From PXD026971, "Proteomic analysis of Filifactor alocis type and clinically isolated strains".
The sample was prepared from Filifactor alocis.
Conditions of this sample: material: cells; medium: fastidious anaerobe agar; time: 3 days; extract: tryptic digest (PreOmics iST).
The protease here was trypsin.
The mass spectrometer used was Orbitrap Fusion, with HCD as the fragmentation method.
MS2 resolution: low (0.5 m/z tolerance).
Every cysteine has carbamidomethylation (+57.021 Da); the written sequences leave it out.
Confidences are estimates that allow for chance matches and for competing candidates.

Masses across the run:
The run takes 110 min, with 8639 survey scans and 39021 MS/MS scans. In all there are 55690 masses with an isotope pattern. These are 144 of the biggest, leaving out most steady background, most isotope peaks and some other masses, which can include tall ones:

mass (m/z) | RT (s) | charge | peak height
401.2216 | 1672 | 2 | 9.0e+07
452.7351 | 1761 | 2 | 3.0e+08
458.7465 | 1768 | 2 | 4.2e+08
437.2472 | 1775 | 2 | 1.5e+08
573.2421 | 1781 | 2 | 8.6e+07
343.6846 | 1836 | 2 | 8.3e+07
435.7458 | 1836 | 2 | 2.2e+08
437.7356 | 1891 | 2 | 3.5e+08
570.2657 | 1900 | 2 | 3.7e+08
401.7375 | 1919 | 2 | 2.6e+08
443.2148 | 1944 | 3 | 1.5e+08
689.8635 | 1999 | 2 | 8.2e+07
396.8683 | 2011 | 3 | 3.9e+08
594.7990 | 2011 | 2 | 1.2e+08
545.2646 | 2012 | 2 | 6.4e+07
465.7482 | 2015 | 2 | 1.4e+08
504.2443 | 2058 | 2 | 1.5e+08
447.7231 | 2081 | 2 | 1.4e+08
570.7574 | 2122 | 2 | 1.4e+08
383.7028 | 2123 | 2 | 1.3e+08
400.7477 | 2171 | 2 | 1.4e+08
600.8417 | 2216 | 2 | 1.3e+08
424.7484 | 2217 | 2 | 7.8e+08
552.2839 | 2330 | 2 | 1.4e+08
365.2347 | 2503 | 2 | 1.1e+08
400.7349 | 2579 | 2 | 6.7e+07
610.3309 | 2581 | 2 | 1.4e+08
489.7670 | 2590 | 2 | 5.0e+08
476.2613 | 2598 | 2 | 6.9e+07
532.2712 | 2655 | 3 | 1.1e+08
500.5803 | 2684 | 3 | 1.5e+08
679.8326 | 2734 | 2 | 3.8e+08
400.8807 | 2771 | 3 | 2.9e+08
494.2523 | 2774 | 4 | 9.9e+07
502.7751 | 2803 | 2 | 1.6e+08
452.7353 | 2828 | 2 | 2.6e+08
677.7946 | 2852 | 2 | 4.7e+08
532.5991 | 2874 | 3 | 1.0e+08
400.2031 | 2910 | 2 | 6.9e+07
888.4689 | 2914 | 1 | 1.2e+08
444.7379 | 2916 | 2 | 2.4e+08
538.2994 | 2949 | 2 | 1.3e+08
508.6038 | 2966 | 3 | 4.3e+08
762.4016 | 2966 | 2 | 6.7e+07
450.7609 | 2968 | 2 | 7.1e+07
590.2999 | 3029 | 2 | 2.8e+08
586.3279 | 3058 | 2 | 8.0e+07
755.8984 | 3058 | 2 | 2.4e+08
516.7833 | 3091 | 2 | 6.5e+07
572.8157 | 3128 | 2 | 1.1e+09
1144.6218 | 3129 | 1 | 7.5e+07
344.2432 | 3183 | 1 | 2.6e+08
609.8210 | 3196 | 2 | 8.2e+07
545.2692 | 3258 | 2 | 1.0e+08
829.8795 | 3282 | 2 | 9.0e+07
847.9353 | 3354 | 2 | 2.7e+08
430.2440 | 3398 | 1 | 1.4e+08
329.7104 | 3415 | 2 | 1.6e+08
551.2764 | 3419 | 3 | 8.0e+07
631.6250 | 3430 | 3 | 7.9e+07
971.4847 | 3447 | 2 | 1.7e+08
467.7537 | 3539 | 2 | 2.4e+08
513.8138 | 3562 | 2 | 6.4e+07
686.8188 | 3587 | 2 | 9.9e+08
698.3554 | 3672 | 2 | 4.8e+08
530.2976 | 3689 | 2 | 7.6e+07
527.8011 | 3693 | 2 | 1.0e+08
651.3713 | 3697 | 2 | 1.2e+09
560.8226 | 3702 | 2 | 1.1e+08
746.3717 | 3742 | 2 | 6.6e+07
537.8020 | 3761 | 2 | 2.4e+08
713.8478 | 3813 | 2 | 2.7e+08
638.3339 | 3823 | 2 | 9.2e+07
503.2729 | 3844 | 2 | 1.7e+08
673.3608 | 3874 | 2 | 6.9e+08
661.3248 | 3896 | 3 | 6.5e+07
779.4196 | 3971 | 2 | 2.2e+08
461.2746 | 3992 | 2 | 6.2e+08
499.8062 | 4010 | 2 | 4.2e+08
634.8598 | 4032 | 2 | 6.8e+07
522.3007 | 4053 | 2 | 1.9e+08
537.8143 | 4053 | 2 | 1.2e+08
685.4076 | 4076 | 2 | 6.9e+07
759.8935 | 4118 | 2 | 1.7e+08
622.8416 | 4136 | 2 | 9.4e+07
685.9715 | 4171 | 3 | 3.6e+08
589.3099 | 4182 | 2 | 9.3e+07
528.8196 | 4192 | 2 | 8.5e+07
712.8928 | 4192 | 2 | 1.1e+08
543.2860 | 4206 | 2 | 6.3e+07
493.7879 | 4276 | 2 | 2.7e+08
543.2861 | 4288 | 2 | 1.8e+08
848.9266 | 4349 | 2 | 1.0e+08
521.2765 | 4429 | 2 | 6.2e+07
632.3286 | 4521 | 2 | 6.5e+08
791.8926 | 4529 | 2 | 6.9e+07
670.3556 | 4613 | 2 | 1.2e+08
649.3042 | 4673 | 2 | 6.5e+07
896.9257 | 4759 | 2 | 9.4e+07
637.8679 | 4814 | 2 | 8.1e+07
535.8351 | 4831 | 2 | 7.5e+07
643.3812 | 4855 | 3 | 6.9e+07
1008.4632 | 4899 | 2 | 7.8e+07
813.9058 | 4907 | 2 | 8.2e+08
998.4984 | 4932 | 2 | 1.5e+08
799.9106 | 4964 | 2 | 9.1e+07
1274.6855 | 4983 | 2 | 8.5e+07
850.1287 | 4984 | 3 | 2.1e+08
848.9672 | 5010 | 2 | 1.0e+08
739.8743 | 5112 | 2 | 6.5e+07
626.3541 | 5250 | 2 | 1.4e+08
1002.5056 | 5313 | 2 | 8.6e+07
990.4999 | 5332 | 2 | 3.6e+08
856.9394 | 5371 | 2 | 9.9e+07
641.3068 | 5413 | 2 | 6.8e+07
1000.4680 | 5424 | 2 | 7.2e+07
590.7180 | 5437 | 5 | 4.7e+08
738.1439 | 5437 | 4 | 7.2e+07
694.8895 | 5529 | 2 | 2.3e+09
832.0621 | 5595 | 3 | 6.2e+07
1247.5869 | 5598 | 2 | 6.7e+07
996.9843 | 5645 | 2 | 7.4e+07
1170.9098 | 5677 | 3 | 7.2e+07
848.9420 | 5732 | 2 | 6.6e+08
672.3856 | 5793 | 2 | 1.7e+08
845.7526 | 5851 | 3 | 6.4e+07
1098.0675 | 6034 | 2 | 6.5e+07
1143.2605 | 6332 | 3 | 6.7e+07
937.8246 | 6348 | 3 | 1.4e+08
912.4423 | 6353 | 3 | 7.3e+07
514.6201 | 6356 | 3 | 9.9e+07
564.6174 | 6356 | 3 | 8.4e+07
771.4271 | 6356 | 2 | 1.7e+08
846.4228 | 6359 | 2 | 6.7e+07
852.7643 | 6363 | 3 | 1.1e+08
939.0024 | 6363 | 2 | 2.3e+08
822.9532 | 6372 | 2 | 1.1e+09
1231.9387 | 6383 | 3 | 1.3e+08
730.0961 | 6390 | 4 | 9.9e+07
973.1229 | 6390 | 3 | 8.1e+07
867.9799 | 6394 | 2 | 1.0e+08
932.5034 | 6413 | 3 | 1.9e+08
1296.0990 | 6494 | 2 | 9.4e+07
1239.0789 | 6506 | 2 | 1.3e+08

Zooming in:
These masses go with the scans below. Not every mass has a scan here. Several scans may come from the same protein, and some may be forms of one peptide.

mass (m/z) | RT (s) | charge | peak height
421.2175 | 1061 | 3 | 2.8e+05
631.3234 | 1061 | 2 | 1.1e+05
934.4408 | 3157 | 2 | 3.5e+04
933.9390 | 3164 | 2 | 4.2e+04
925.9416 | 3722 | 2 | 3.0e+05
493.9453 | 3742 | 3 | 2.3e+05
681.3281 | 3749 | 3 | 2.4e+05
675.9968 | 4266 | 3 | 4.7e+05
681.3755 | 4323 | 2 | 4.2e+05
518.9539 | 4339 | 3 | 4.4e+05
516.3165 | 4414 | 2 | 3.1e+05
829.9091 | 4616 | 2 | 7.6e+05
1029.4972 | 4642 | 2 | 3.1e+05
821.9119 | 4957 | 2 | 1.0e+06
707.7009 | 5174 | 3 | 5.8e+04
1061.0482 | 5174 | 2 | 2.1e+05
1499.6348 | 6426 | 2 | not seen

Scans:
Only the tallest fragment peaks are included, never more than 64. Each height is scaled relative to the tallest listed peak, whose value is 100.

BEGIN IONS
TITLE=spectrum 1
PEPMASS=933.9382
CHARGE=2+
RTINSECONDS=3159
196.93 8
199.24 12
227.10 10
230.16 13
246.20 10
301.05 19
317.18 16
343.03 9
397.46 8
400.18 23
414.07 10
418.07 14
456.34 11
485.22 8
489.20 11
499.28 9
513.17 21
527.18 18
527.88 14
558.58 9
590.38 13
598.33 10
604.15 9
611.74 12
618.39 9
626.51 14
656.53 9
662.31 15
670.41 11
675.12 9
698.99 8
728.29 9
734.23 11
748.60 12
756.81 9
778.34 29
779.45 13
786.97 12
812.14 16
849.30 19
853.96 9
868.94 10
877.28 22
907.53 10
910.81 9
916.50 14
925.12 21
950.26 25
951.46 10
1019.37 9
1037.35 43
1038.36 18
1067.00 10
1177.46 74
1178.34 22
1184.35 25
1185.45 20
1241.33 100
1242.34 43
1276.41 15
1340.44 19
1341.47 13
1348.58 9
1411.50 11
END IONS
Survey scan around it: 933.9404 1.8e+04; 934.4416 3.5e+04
Candidate peptides:
* ILGGDAVGM[Oxidation]STACEATAAR [0.99]
Source protein: Purine nucleoside phosphorylase (HMPREF0389_01007, D6GQN2)
Identified fragments: 1241.33 -> y12; 1037.35 -> y10; 1242.34 -> y12 13C; 778.34 -> y7; 950.26 -> y9; 1184.35 -> y11; 877.28 -> y18 2+; 1185.45 -> y11 13C; 849.30 -> y8; 1340.44 -> y13; 527.18 -> b6; 1038.36 -> y10 13C; 317.18 -> y3; 418.07 -> y4; 779.45 -> y7 13C; 1341.47 -> y13 13C; 1411.50 -> y14; 489.20 -> y5; 951.46 -> y9 13C; 598.33 -> a7; 227.10 -> b2; 1019.37 -> y10-H2O

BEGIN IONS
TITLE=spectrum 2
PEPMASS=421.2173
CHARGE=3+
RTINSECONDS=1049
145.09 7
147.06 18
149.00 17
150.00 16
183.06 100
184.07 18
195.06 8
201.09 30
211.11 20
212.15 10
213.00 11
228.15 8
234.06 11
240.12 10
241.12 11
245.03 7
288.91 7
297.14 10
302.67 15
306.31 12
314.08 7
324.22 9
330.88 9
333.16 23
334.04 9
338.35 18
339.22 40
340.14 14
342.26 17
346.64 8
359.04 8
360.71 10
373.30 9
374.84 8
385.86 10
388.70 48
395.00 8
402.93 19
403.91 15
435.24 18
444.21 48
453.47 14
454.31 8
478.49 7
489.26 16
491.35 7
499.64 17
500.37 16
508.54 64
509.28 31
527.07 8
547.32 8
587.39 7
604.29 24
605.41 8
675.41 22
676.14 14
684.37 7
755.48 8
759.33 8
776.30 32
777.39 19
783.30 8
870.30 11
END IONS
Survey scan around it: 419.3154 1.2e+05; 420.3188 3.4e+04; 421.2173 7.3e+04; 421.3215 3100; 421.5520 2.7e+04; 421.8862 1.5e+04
Candidate peptides:
* EVQETADRVSK [0.99]
Source protein: Purine nucleoside phosphorylase (HMPREF0389_01007, D6GQN2)
Identified fragments: 444.21 -> y8-H2O 2+; 388.70 -> y7 2+; 339.22 -> b3-H2O or y9-H2O 3+; 776.30 -> y7; 201.09 -> a2; 604.29 -> y5; 333.16 -> y3; 675.41 -> y6; 211.11 -> b2-H2O; 777.39 -> y7 13C; 147.06 -> y1; 338.35 -> y6 2+; 489.26 -> y4; 302.67 -> y5 2+ or y8 3+; 453.47 -> y8 2+; 234.06 -> y2; 759.33 -> y7-NH3; 605.41 -> y5 13C; 245.03 -> y4 2+

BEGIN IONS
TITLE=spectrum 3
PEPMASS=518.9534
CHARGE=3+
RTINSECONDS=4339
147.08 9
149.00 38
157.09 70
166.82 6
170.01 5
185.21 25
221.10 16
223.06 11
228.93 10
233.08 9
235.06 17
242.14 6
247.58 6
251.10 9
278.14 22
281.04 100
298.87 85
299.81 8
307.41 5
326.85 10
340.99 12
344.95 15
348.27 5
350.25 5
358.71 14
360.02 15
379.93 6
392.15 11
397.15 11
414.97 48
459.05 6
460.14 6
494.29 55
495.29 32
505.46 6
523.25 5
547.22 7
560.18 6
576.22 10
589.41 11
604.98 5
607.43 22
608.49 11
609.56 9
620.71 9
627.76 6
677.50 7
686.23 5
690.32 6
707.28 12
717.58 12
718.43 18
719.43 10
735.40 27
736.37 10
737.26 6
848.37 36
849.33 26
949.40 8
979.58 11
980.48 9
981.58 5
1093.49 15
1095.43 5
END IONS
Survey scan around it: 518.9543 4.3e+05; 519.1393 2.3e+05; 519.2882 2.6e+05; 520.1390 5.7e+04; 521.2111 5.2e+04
Candidate peptides:
* ALYNNMIQLPHLK [0.99]
Source protein: Leucine-rich repeat domain-containing protein (HMPREF0389_01329, D6GT91)
Identified fragments: 157.09 -> a2; 494.29 -> y4; 848.37 -> y7; 735.40 -> y6; 185.21 -> b2; 607.43 -> y5; 718.43 -> y6-NH3; 1093.49 -> y9; 707.28 -> b6; 608.49 -> y5 13C; 979.58 -> y8; 397.15 -> y3; 589.41 -> y5-H2O; 736.37 -> y6 13C; 719.43 -> y6-NH3 13C; 576.22 -> b5; 147.08 -> y1; 547.22 -> y9 2+; 247.58 -> y4 2+; 242.14 -> y2-H2O; 690.32 -> b6-NH3; 348.27 -> b3

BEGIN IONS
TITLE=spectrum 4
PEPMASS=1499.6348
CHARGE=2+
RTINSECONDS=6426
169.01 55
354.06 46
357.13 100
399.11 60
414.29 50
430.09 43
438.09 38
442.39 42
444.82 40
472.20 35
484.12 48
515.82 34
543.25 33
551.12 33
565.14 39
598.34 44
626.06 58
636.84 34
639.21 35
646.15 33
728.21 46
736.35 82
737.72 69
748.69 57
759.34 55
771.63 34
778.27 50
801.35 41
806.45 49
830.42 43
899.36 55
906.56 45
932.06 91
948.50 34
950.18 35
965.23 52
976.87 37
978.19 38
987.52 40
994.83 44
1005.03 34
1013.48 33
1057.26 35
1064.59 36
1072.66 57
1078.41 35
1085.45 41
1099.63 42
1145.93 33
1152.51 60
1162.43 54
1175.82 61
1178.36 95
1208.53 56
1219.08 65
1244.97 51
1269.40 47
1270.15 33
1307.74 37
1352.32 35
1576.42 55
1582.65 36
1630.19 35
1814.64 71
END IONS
Candidate peptides: no confident match

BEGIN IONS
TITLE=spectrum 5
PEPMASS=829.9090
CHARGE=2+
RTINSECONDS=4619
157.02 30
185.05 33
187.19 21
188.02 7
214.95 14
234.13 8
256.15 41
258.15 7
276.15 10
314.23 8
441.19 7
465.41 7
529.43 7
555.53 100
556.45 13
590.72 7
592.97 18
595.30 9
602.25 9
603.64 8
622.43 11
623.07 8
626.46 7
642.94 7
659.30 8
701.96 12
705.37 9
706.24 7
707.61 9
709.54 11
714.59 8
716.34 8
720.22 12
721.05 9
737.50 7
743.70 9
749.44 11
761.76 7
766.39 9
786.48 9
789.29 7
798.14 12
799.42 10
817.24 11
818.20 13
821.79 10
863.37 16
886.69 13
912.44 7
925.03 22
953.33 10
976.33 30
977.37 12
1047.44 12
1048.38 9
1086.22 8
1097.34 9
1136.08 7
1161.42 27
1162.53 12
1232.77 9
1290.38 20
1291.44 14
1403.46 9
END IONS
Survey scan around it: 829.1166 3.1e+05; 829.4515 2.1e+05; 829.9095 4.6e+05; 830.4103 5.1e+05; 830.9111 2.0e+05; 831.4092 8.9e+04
Candidate peptides:
* AIALENALNM[Oxidation]YYEK [0.99]
Source protein: Glucitol operon activator protein (GutM) (HMPREF0389_01441, D6GTK3)
Identified fragments: 256.15 -> b3; 185.05 -> b2; 157.02 -> a2; 976.33 -> y7; 1161.42 -> y9; 1290.38 -> y10; 863.37 -> y6; 1291.44 -> y10 13C; 977.37 -> y7 13C; 1162.53 -> y9 13C; 1047.44 -> y8; 749.44 -> y5; 276.15 -> y2; 595.30 -> b6-NH3; 602.25 -> y4; 1048.38 -> y8 13C; 1403.46 -> y11; 258.15 -> y2-H2O

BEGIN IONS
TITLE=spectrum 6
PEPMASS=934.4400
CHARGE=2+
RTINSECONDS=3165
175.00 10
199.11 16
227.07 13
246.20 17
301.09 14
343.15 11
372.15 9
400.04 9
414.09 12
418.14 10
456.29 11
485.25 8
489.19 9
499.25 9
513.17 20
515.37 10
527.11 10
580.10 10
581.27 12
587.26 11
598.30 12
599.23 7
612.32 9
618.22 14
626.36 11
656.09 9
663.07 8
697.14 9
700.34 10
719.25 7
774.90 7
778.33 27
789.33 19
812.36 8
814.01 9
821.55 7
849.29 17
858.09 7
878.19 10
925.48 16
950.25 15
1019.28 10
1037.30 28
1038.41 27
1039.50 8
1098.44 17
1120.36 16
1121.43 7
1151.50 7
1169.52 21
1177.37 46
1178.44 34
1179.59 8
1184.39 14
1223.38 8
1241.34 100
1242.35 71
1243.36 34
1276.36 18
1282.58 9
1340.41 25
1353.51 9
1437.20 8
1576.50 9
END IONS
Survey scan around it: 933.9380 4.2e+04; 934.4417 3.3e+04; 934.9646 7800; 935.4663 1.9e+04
Candidate peptides:
* ILGGDAVGM[Oxidation]STACEATAAR picked at isotope +1 [0.99]
Source protein: Purine nucleoside phosphorylase (HMPREF0389_01007, D6GQN2)
Identified fragments: 1241.34 -> y12; 1242.35 -> y12 13C; 1037.30 -> y10; 778.33 -> y7; 1340.41 -> y13; 246.20 -> y2; 849.29 -> y8; 199.11 -> a2; 950.25 -> y9; 618.22 -> y6; 1184.39 -> y11; 227.07 -> b2; 598.30 -> a7; 456.29 -> b5; 626.36 -> b7; 175.00 -> y1; 418.14 -> y4; 527.11 -> b6; 1019.28 -> y10-H2O; 499.25 -> a6; 489.19 -> y5; 400.04 -> y4-H2O; 612.32 -> y12-H2O 2+; 812.36 -> b9-H2O; 1223.38 -> y12-H2O

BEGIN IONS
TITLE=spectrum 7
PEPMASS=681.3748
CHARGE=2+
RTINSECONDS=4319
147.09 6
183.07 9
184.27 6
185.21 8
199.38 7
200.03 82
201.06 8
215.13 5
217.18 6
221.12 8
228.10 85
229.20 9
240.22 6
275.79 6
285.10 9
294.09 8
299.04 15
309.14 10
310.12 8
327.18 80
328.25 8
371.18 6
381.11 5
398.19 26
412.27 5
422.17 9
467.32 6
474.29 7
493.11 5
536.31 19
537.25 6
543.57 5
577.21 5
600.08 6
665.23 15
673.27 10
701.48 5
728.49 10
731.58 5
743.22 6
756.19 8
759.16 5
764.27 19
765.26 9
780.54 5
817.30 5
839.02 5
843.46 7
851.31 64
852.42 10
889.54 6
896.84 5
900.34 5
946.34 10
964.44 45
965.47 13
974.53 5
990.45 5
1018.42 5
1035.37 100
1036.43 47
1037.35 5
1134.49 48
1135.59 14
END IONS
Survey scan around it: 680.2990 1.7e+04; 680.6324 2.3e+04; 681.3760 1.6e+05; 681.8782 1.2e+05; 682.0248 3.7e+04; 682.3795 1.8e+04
Candidate peptides:
* NLVALSVENFQK [0.99]
Source protein: Leucine-rich repeat domain-containing protein (HMPREF0389_01329, D6GT91)
Identified fragments: 1035.37 -> y9; 228.10 -> b2; 200.03 -> a2; 327.18 -> b3; 851.31 -> y7; 1134.49 -> y10; 1036.43 -> y9 13C; 964.44 -> y8; 398.19 -> b4; 536.31 -> y4; 764.27 -> y6; 665.23 -> y5; 299.04 -> a3; 1135.59 -> y10 13C; 965.47 -> y8 13C; 946.34 -> y8-H2O; 852.42 -> y7 13C; 673.27 -> precursor-NH3 2+; 309.14 -> b3-H2O; 422.17 -> y3; 765.26 -> y6 13C; 147.09 -> y1; 537.25 -> y4 13C; 1018.42 -> y9-NH3; 381.11 -> b4-NH3

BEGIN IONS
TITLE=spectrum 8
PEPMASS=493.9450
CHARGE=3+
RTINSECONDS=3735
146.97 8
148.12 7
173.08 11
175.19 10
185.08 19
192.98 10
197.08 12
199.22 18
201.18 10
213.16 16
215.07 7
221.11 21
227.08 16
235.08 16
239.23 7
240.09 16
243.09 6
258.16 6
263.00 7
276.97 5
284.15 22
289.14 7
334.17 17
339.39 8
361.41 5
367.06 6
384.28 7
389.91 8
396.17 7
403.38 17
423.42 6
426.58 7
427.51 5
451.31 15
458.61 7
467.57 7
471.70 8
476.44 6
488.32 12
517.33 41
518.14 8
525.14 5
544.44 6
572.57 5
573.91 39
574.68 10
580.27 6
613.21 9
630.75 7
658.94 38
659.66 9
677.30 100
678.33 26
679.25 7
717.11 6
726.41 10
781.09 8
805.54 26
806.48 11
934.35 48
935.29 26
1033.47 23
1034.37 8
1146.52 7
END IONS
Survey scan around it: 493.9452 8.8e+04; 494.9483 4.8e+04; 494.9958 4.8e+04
Candidate peptides:
* YGLLVEKPELYR [0.99]
Source protein: Leucine-rich repeat domain-containing protein (HMPREF0389_01329, D6GT91)
Identified fragments: 677.30 -> y5; 934.35 -> y7; 517.33 -> y8 2+; 573.91 -> y9 2+; 658.94 -> y11 2+; 678.33 -> y5 13C; 935.29 -> y7 13C; 805.54 -> y6; 1033.47 -> y8; 221.11 -> b2; 403.38 -> y6 2+; 334.17 -> b3; 451.31 -> y3; 488.32 -> precursor-H2O 3+; 806.48 -> y6 13C; 175.19 -> y1; 192.98 -> a2; 339.39 -> y5 2+ or y8-H2O 3+; 1034.37 -> y8 13C; 1146.52 -> y9; 580.27 -> y4

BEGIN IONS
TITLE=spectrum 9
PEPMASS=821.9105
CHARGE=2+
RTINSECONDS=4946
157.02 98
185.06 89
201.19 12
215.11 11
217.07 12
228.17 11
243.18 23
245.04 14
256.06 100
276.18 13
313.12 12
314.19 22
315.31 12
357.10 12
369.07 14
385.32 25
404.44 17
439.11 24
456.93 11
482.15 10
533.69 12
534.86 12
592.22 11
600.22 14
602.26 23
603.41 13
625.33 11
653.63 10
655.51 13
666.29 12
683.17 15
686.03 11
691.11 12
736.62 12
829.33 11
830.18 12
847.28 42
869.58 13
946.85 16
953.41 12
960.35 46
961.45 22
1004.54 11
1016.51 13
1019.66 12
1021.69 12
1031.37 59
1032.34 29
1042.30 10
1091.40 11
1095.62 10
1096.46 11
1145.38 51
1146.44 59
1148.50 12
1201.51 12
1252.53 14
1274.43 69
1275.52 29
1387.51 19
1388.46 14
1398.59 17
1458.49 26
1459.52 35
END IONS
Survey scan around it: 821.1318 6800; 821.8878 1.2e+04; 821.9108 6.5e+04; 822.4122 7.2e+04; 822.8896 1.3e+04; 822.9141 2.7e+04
Compared with scan 5, this peptide measures about 16.00 Da lighter. Shared peaks include scan 5's b2, b3, y2 and y4. Moved by the same mass: scan 5's y6 to 847.28, y7 to 960.35, y8 to 1031.37, y9 to 1145.38, y10 to 1274.43.
Candidate peptides:
* AIALENALNMYYEK [0.99]
Source protein: Glucitol operon activator protein (GutM) (HMPREF0389_01441, D6GTK3)
Identified fragments: 256.06 -> b3; 157.02 -> a2; 185.06 -> b2; 1274.43 -> y10; 1031.37 -> y8; 1145.38 -> y9; 960.35 -> y7; 847.28 -> y6; 1032.34 -> y8 13C; 1275.52 -> y10 13C; 1458.49 -> y12; 439.11 -> y3; 602.26 -> y4; 961.45 -> y7 13C; 1387.51 -> y11; 683.17 -> b7; 1388.46 -> y11 13C; 369.07 -> b4; 276.18 -> y2; 666.29 -> b7-NH3; 829.33 -> y6-H2O; 228.17 -> a3

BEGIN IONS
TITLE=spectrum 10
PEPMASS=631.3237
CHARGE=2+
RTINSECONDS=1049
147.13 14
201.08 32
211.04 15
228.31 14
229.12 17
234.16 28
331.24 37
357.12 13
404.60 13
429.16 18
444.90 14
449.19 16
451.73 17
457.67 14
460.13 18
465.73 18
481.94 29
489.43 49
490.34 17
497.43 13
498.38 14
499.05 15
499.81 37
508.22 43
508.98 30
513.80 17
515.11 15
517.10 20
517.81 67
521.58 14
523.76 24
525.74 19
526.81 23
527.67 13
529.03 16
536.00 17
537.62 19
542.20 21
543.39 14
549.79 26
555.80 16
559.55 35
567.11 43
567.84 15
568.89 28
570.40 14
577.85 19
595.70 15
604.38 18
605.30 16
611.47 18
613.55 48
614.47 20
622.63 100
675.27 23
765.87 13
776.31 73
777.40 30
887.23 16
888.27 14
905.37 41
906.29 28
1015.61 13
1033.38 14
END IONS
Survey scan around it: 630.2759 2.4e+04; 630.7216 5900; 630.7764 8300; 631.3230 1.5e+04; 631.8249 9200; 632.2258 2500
The same neutral mass as scan 2, in a different charge state and at about the same time. Shared peaks include scan 2's y1, y2, y4, y5, y6 and y7.
Candidate peptides:
* EVQETADRVSK [0.99]
Source protein: Purine nucleoside phosphorylase (HMPREF0389_01007, D6GQN2)
Identified fragments: 622.63 -> precursor-H2O 2+; 776.31 -> y7; 489.43 -> y4; 567.11 -> y10 2+; 905.37 -> y8; 201.08 -> a2; 777.40 -> y7 13C; 234.16 -> y2; 906.29 -> y8 13C; 675.27 -> y6; 604.38 -> y5; 229.12 -> b2; 490.34 -> y4 13C; 211.04 -> b2-H2O; 147.13 -> y1; 1033.38 -> y9; 357.12 -> b3

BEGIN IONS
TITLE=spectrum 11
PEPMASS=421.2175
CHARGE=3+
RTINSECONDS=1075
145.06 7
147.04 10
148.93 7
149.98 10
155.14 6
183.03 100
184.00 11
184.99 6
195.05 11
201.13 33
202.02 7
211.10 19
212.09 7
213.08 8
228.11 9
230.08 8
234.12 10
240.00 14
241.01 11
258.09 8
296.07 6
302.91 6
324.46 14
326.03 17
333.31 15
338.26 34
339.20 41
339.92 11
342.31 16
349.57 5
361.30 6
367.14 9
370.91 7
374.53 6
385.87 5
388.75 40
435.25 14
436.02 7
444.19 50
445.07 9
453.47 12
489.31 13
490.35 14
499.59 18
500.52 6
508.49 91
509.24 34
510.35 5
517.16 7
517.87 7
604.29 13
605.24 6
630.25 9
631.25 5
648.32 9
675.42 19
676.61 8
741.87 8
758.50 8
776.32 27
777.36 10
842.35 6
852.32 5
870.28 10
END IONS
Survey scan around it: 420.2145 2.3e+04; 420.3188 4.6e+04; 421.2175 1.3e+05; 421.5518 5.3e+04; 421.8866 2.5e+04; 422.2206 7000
The same precursor as scan 2 and at about the same time. Shared peaks include that scan's y3, y4, y5, y6, y6 2+, y7, y7 2+ and y8 2+.
Candidate peptides:
* EVQETADRVSK [0.99]
Source protein: Purine nucleoside phosphorylase (HMPREF0389_01007, D6GQN2)
Identified fragments: 508.49 -> y9-H2O 2+; 444.19 -> y8-H2O 2+; 339.20 -> b3-H2O; 388.75 -> y7 2+; 338.26 -> y6 2+; 201.13 -> a2; 776.32 -> y7; 675.42 -> y6; 211.10 -> b2-H2O; 333.31 -> y3; 489.31 -> y4; 604.29 -> y5; 453.47 -> y8 2+; 777.36 -> y7 13C; 147.04 -> y1; 234.12 -> y2; 676.61 -> y6 13C; 517.16 -> y9 2+; 605.24 -> y5 13C

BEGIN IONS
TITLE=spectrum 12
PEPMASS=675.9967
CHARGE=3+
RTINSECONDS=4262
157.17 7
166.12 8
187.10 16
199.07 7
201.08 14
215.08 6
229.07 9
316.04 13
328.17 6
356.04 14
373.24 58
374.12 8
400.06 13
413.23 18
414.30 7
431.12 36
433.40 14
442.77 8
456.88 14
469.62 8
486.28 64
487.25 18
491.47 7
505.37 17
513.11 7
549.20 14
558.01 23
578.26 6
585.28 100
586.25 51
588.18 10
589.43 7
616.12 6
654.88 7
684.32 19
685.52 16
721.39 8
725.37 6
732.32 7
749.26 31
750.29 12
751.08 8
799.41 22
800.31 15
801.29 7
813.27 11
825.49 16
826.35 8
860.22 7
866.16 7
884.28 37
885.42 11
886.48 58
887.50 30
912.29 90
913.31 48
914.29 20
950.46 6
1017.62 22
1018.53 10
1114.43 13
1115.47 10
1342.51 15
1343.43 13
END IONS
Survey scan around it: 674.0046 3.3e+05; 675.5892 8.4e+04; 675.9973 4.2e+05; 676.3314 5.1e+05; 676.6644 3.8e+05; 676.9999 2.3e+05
Candidate peptides:
* VHYYEGYPMSDVVLPTR [0.99]
Source protein: Purine nucleoside phosphorylase (HMPREF0389_01007, D6GQN2)
Identified fragments: 585.28 -> y5; 912.29 -> b7; 486.28 -> y4; 373.24 -> y3; 886.48 -> y8; 586.25 -> y5 13C; 913.31 -> b7 13C; 749.26 -> b6; 887.50 -> y8 13C; 558.01 -> y10 2+; 1017.62 -> y9; 799.41 -> y7; 684.32 -> y6; 487.25 -> y4 13C; 505.37 -> b8 2+; 187.10 -> y3 2+; 1342.51 -> b11; 456.88 -> b7 2+; 549.20 -> y10-NH3 2+ or y10-H2O 2+; 201.08 -> b3 2+; 1114.43 -> y10; 1343.43 -> b11 13C; 400.06 -> b3; 750.29 -> b6 13C; 1115.47 -> y10 13C; 1018.53 -> y9 13C; 721.39 -> b12 2+; 374.12 -> y3 13C; 732.32 -> y13 2+; 157.17 -> y1-H2O

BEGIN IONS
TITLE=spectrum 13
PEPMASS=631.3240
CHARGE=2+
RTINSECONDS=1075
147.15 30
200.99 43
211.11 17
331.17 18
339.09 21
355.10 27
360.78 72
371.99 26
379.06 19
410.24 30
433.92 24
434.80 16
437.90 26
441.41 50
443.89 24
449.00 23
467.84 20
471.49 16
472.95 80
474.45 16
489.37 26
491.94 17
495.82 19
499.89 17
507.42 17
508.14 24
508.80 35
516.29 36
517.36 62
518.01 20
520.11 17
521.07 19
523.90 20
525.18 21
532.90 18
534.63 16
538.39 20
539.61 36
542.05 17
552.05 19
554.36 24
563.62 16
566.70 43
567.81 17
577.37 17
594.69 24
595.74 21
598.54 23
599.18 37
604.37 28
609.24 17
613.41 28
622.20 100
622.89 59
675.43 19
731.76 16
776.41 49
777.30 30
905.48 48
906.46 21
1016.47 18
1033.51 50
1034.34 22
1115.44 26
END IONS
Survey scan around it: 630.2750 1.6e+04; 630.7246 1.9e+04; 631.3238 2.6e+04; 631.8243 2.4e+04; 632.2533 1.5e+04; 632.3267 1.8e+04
The same precursor as scan 10 and at about the same time. Shared peaks include scan 10's y1, y4, y5, y6, y7, y8, y9 and y10 2+.
Candidate peptides:
* EVQETADRVSK [0.99]
Source protein: Purine nucleoside phosphorylase (HMPREF0389_01007, D6GQN2)
Identified fragments: 622.20 -> precursor-H2O 2+; 517.36 -> y9 2+; 1033.51 -> y9; 776.41 -> y7; 905.48 -> y8; 566.70 -> y10 2+; 200.99 -> a2; 147.15 -> y1; 777.30 -> y7 13C; 604.37 -> y5; 489.37 -> y4; 1034.34 -> y9 13C; 906.46 -> y8 13C; 339.09 -> b3-H2O; 675.43 -> y6; 1016.47 -> y9-NH3; 211.11 -> b2-H2O

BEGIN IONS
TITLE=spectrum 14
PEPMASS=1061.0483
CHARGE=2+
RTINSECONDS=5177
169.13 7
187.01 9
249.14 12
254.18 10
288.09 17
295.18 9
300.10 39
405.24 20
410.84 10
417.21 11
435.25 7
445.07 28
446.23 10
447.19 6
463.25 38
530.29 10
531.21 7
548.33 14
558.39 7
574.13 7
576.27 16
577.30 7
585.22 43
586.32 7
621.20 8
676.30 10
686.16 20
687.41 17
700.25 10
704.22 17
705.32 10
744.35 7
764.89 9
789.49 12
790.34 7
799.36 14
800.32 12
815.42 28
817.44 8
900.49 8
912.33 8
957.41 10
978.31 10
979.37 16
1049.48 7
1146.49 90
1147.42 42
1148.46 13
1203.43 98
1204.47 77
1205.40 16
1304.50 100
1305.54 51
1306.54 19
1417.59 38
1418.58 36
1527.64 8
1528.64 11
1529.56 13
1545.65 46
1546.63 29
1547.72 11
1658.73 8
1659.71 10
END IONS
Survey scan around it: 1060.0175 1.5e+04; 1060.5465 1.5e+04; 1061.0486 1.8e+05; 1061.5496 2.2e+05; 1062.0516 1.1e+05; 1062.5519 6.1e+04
Candidate peptides:
* EGIYIQLTGPAYETPAEIR [0.99]
Source protein: Purine nucleoside phosphorylase (HMPREF0389_01007, D6GQN2)
Identified fragments: 1304.50 -> y12; 1203.43 -> y11; 1146.49 -> y10; 1204.47 -> y11 13C; 1305.54 -> y12 13C; 1545.65 -> y14; 585.22 -> y5; 1147.42 -> y10 13C; 300.10 -> b3; 463.25 -> b4; 1417.59 -> y13; 1418.58 -> y13 13C; 1546.63 -> y14 13C; 815.42 -> y7; 445.07 -> b4-H2O; 686.16 -> b6-H2O or y6; 288.09 -> y2; 704.22 -> b6; 576.27 -> b5; 799.36 -> b7-H2O; 1529.56 -> y14-NH3 13C; 1528.64 -> y14-NH3; 417.21 -> y3; 957.41 -> b9-H2O; 446.23 -> b4-H2O 13C; 978.31 -> y8; 676.30 -> a6; 700.25 -> y13-H2O 2+; 705.32 -> b6 13C; 1659.71 -> y15 13C; 187.01 -> b2; 1527.64 -> y14-H2O; 817.44 -> b7; 900.49 -> b8-H2O; 1658.73 -> y15; 574.13 -> y10 2+; 169.13 -> b2-H2O; 1049.48 -> y9; 586.32 -> y5 13C; 577.30 -> b5 13C; 435.25 -> a4

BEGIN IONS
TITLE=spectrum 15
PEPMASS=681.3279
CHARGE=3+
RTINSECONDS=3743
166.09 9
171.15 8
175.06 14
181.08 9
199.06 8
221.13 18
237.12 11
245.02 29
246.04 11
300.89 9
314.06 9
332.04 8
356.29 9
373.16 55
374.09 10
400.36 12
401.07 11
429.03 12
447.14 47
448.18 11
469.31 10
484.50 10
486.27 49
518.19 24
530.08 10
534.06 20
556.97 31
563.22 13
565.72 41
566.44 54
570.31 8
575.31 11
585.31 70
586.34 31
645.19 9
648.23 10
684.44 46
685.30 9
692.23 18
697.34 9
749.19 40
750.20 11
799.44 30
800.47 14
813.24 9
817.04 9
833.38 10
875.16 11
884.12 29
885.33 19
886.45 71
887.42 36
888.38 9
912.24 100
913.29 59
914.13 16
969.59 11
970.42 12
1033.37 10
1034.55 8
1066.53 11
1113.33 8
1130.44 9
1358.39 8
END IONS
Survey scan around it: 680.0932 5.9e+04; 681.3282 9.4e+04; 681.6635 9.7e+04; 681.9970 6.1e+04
Compared with scan 12, the neutral mass is about 15.99 Da heavier. Recurring here: that scan's b6, b7, y3, y4, y5, y6, y7 and y8. Shifted by that mass, divided by the ion's charge: scan 12's b11 to 1358.39, y9 to 1033.37, y10 to 1130.44, y10 2+ to 565.72.
Candidate peptides:
* VHYYEGYPM[Oxidation]SDVVLPTR [0.99]
Source protein: Purine nucleoside phosphorylase (HMPREF0389_01007, D6GQN2)
Identified fragments: 912.24 -> b7; 886.45 -> y8; 585.31 -> y5; 913.29 -> b7 13C; 373.16 -> y3; 486.27 -> y4; 684.44 -> y6; 565.72 -> y10 2+; 749.19 -> b6; 887.42 -> y8 13C; 586.34 -> y5 13C; 799.44 -> y7; 884.12 -> b15 2+; 692.23 -> b5; 800.47 -> y7 13C; 175.06 -> y1; 563.22 -> b4; 400.36 -> y7 2+; 237.12 -> b2; 750.20 -> b6 13C; 1033.37 -> y9; 374.09 -> y3 13C; 1130.44 -> y10; 685.30 -> y6 13C; 1358.39 -> b11; 1034.55 -> y9 13C

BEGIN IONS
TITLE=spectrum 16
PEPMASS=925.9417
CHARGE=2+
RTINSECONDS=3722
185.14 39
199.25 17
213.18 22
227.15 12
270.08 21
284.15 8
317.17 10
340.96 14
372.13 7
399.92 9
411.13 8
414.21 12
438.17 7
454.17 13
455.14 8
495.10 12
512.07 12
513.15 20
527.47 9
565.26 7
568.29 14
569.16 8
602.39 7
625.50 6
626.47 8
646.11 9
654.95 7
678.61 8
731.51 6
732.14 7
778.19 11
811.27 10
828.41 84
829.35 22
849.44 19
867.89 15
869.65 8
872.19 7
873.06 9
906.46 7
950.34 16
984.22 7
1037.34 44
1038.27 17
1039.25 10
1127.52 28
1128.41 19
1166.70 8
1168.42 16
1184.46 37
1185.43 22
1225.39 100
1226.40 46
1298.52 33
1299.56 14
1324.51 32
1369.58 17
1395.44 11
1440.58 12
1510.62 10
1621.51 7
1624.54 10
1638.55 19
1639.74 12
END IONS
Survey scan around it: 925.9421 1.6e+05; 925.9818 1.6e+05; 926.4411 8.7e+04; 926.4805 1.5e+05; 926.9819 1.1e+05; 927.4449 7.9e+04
Against scan 1, the neutral mass is about 15.99 Da lighter. Shared peaks include that scan's b2, y3, y7, y8, y9 and y10. Shifted by that mass, divided by the ion's charge: that scan's y11 to 1168.42, y12 to 1225.39, y13 to 1324.51, y14 to 1395.44, y18 2+ to 869.65.
Candidate peptides:
* ILGGDAVGMSTACEATAAR [0.99]
Source protein: Purine nucleoside phosphorylase (HMPREF0389_01007, D6GQN2)
Identified fragments: 1225.39 -> y12; 1226.40 -> y12 13C; 1037.34 -> y10; 1324.51 -> y13; 849.44 -> y8; 199.25 -> a2; 1038.27 -> y10 13C; 950.34 -> y9; 1168.42 -> y11; 227.15 -> b2; 778.19 -> y7; 1395.44 -> y14; 1624.54 -> y17; 1510.62 -> y15; 317.17 -> y3; 284.15 -> b3; 869.65 -> y18 2+; 438.17 -> b5-H2O

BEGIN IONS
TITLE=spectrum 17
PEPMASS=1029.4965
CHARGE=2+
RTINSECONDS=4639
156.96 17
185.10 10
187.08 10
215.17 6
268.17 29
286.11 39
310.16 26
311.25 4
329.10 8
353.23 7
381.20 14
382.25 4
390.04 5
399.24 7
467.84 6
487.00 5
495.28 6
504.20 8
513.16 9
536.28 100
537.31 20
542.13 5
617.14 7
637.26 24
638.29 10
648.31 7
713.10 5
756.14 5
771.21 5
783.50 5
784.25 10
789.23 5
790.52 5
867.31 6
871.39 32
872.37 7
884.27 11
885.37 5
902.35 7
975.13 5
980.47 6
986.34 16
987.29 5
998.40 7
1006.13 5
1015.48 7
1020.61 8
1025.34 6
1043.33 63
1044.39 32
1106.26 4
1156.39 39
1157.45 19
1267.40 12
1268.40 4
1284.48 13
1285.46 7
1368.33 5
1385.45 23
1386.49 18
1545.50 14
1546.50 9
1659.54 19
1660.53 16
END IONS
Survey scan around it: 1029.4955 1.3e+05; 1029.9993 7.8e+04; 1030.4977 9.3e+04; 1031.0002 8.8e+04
Candidate peptides:
* ALTINCTQLGDSFTPEYK [0.99]
Source protein: Leucine-rich repeat domain-containing protein (HMPREF0389_01329, D6GT91)
Identified fragments: 536.28 -> y4; 1043.33 -> y9; 286.11 -> b3; 1156.39 -> y10; 1044.39 -> y9 13C; 871.39 -> y7; 268.17 -> b3-H2O; 310.16 -> y2; 637.26 -> y5; 1385.45 -> y12; 537.31 -> y4 13C; 1157.45 -> y10 13C; 1659.54 -> y14; 1386.49 -> y12 13C; 156.96 -> a2; 1660.53 -> y14 13C; 986.34 -> y8; 381.20 -> b4-H2O; 1545.50 -> y13; 1284.48 -> y11; 1267.40 -> y11-NH3; 884.27 -> b8-H2O; 185.10 -> b2; 638.29 -> y5 13C; 784.25 -> y6; 1546.50 -> y13 13C; 513.16 -> b5; 1020.61 -> precursor-H2O 2+; 872.37 -> y7 13C; 998.40 -> b9-NH3; 1285.46 -> y11 13C; 902.35 -> b8; 1015.48 -> b9; 399.24 -> b4; 495.28 -> b5-H2O; 1025.34 -> y9-H2O; 756.14 -> b7-H2O; 987.29 -> y8 13C; 1268.40 -> y11-NH3 13C; 382.25 -> b4-H2O 13C

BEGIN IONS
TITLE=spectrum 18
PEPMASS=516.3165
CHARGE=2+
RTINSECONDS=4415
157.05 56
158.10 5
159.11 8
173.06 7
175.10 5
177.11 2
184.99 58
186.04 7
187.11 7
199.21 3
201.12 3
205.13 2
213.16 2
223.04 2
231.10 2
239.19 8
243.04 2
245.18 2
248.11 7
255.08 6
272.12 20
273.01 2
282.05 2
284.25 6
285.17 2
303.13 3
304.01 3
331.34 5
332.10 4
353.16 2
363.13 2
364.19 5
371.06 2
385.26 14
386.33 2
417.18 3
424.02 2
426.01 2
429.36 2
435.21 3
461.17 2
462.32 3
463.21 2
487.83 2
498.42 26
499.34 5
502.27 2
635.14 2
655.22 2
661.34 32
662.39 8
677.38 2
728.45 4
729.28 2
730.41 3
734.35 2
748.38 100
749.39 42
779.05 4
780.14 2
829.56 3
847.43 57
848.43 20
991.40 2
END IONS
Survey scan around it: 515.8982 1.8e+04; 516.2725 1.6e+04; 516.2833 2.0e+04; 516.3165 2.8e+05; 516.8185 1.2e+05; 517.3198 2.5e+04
Candidate peptides:
* ALVSYLIPR [0.99]
Source protein: Purine nucleoside phosphorylase (HMPREF0389_01007, D6GQN2)
Identified fragments: 748.38 -> y6; 184.99 -> b2; 847.43 -> y7; 157.05 -> a2; 749.39 -> y6 13C; 661.34 -> y5; 498.42 -> y4; 848.43 -> y7 13C; 272.12 -> y2; 385.26 -> y3; 662.39 -> y5 13C; 255.08 -> y2-NH3; 284.25 -> b3; 499.34 -> y4 13C; 175.10 -> y1; 730.41 -> y6-H2O; 386.33 -> y3 13C; 353.16 -> b4-H2O

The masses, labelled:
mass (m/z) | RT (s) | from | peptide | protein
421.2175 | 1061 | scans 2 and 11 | EVQETADRVSK | Purine nucleoside phosphorylase (D6GQN2)
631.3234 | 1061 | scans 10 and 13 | EVQETADRVSK | Purine nucleoside phosphorylase (D6GQN2)
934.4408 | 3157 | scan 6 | ILGGDAVGM[Oxidation]STACEATAAR picked at isotope +1 | Purine nucleoside phosphorylase (D6GQN2)
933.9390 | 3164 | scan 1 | ILGGDAVGM[Oxidation]STACEATAAR | Purine nucleoside phosphorylase (D6GQN2)
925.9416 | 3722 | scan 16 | ILGGDAVGMSTACEATAAR | Purine nucleoside phosphorylase (D6GQN2)
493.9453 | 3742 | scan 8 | YGLLVEKPELYR | Leucine-rich repeat domain-containing protein (D6GT91)
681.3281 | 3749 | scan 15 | VHYYEGYPM[Oxidation]SDVVLPTR | Purine nucleoside phosphorylase (D6GQN2)
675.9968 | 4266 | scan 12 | VHYYEGYPMSDVVLPTR | Purine nucleoside phosphorylase (D6GQN2)
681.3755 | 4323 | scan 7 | NLVALSVENFQK | Leucine-rich repeat domain-containing protein (D6GT91)
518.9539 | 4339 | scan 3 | ALYNNMIQLPHLK | Leucine-rich repeat domain-containing protein (D6GT91)
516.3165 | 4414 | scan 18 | ALVSYLIPR | Purine nucleoside phosphorylase (D6GQN2)
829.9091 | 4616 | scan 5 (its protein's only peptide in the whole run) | AIALENALNM[Oxidation]YYEK | Glucitol operon activator protein (GutM) (D6GTK3) (rests on one peptide)
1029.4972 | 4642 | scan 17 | ALTINCTQLGDSFTPEYK | Leucine-rich repeat domain-containing protein (D6GT91)
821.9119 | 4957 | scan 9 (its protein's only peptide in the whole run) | AIALENALNMYYEK | Glucitol operon activator protein (GutM) (D6GTK3) (rests on one peptide)
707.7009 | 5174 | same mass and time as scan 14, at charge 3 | EGIYIQLTGPAYETPAEIR | Purine nucleoside phosphorylase (D6GQN2)
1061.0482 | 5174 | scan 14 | EGIYIQLTGPAYETPAEIR | Purine nucleoside phosphorylase (D6GQN2)
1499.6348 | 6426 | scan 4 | unknown | -

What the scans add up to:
- Scans 1, 2, 6, 10, 11, 12, 13, 14, 15, 16 and 18: 5 peptides of Purine nucleoside phosphorylase (HMPREF0389_01007, D6GQN2). These scans cover residues 83-99, 182-200, 204-222, 250-260 and 264-272 of its 273 residues.
- Scans 3, 7, 8 and 17: 4 peptides of Leucine-rich repeat domain-containing protein (HMPREF0389_01329, D6GT91). These scans cover residues 44-61, 151-162 and 241-265 of its 266 residues.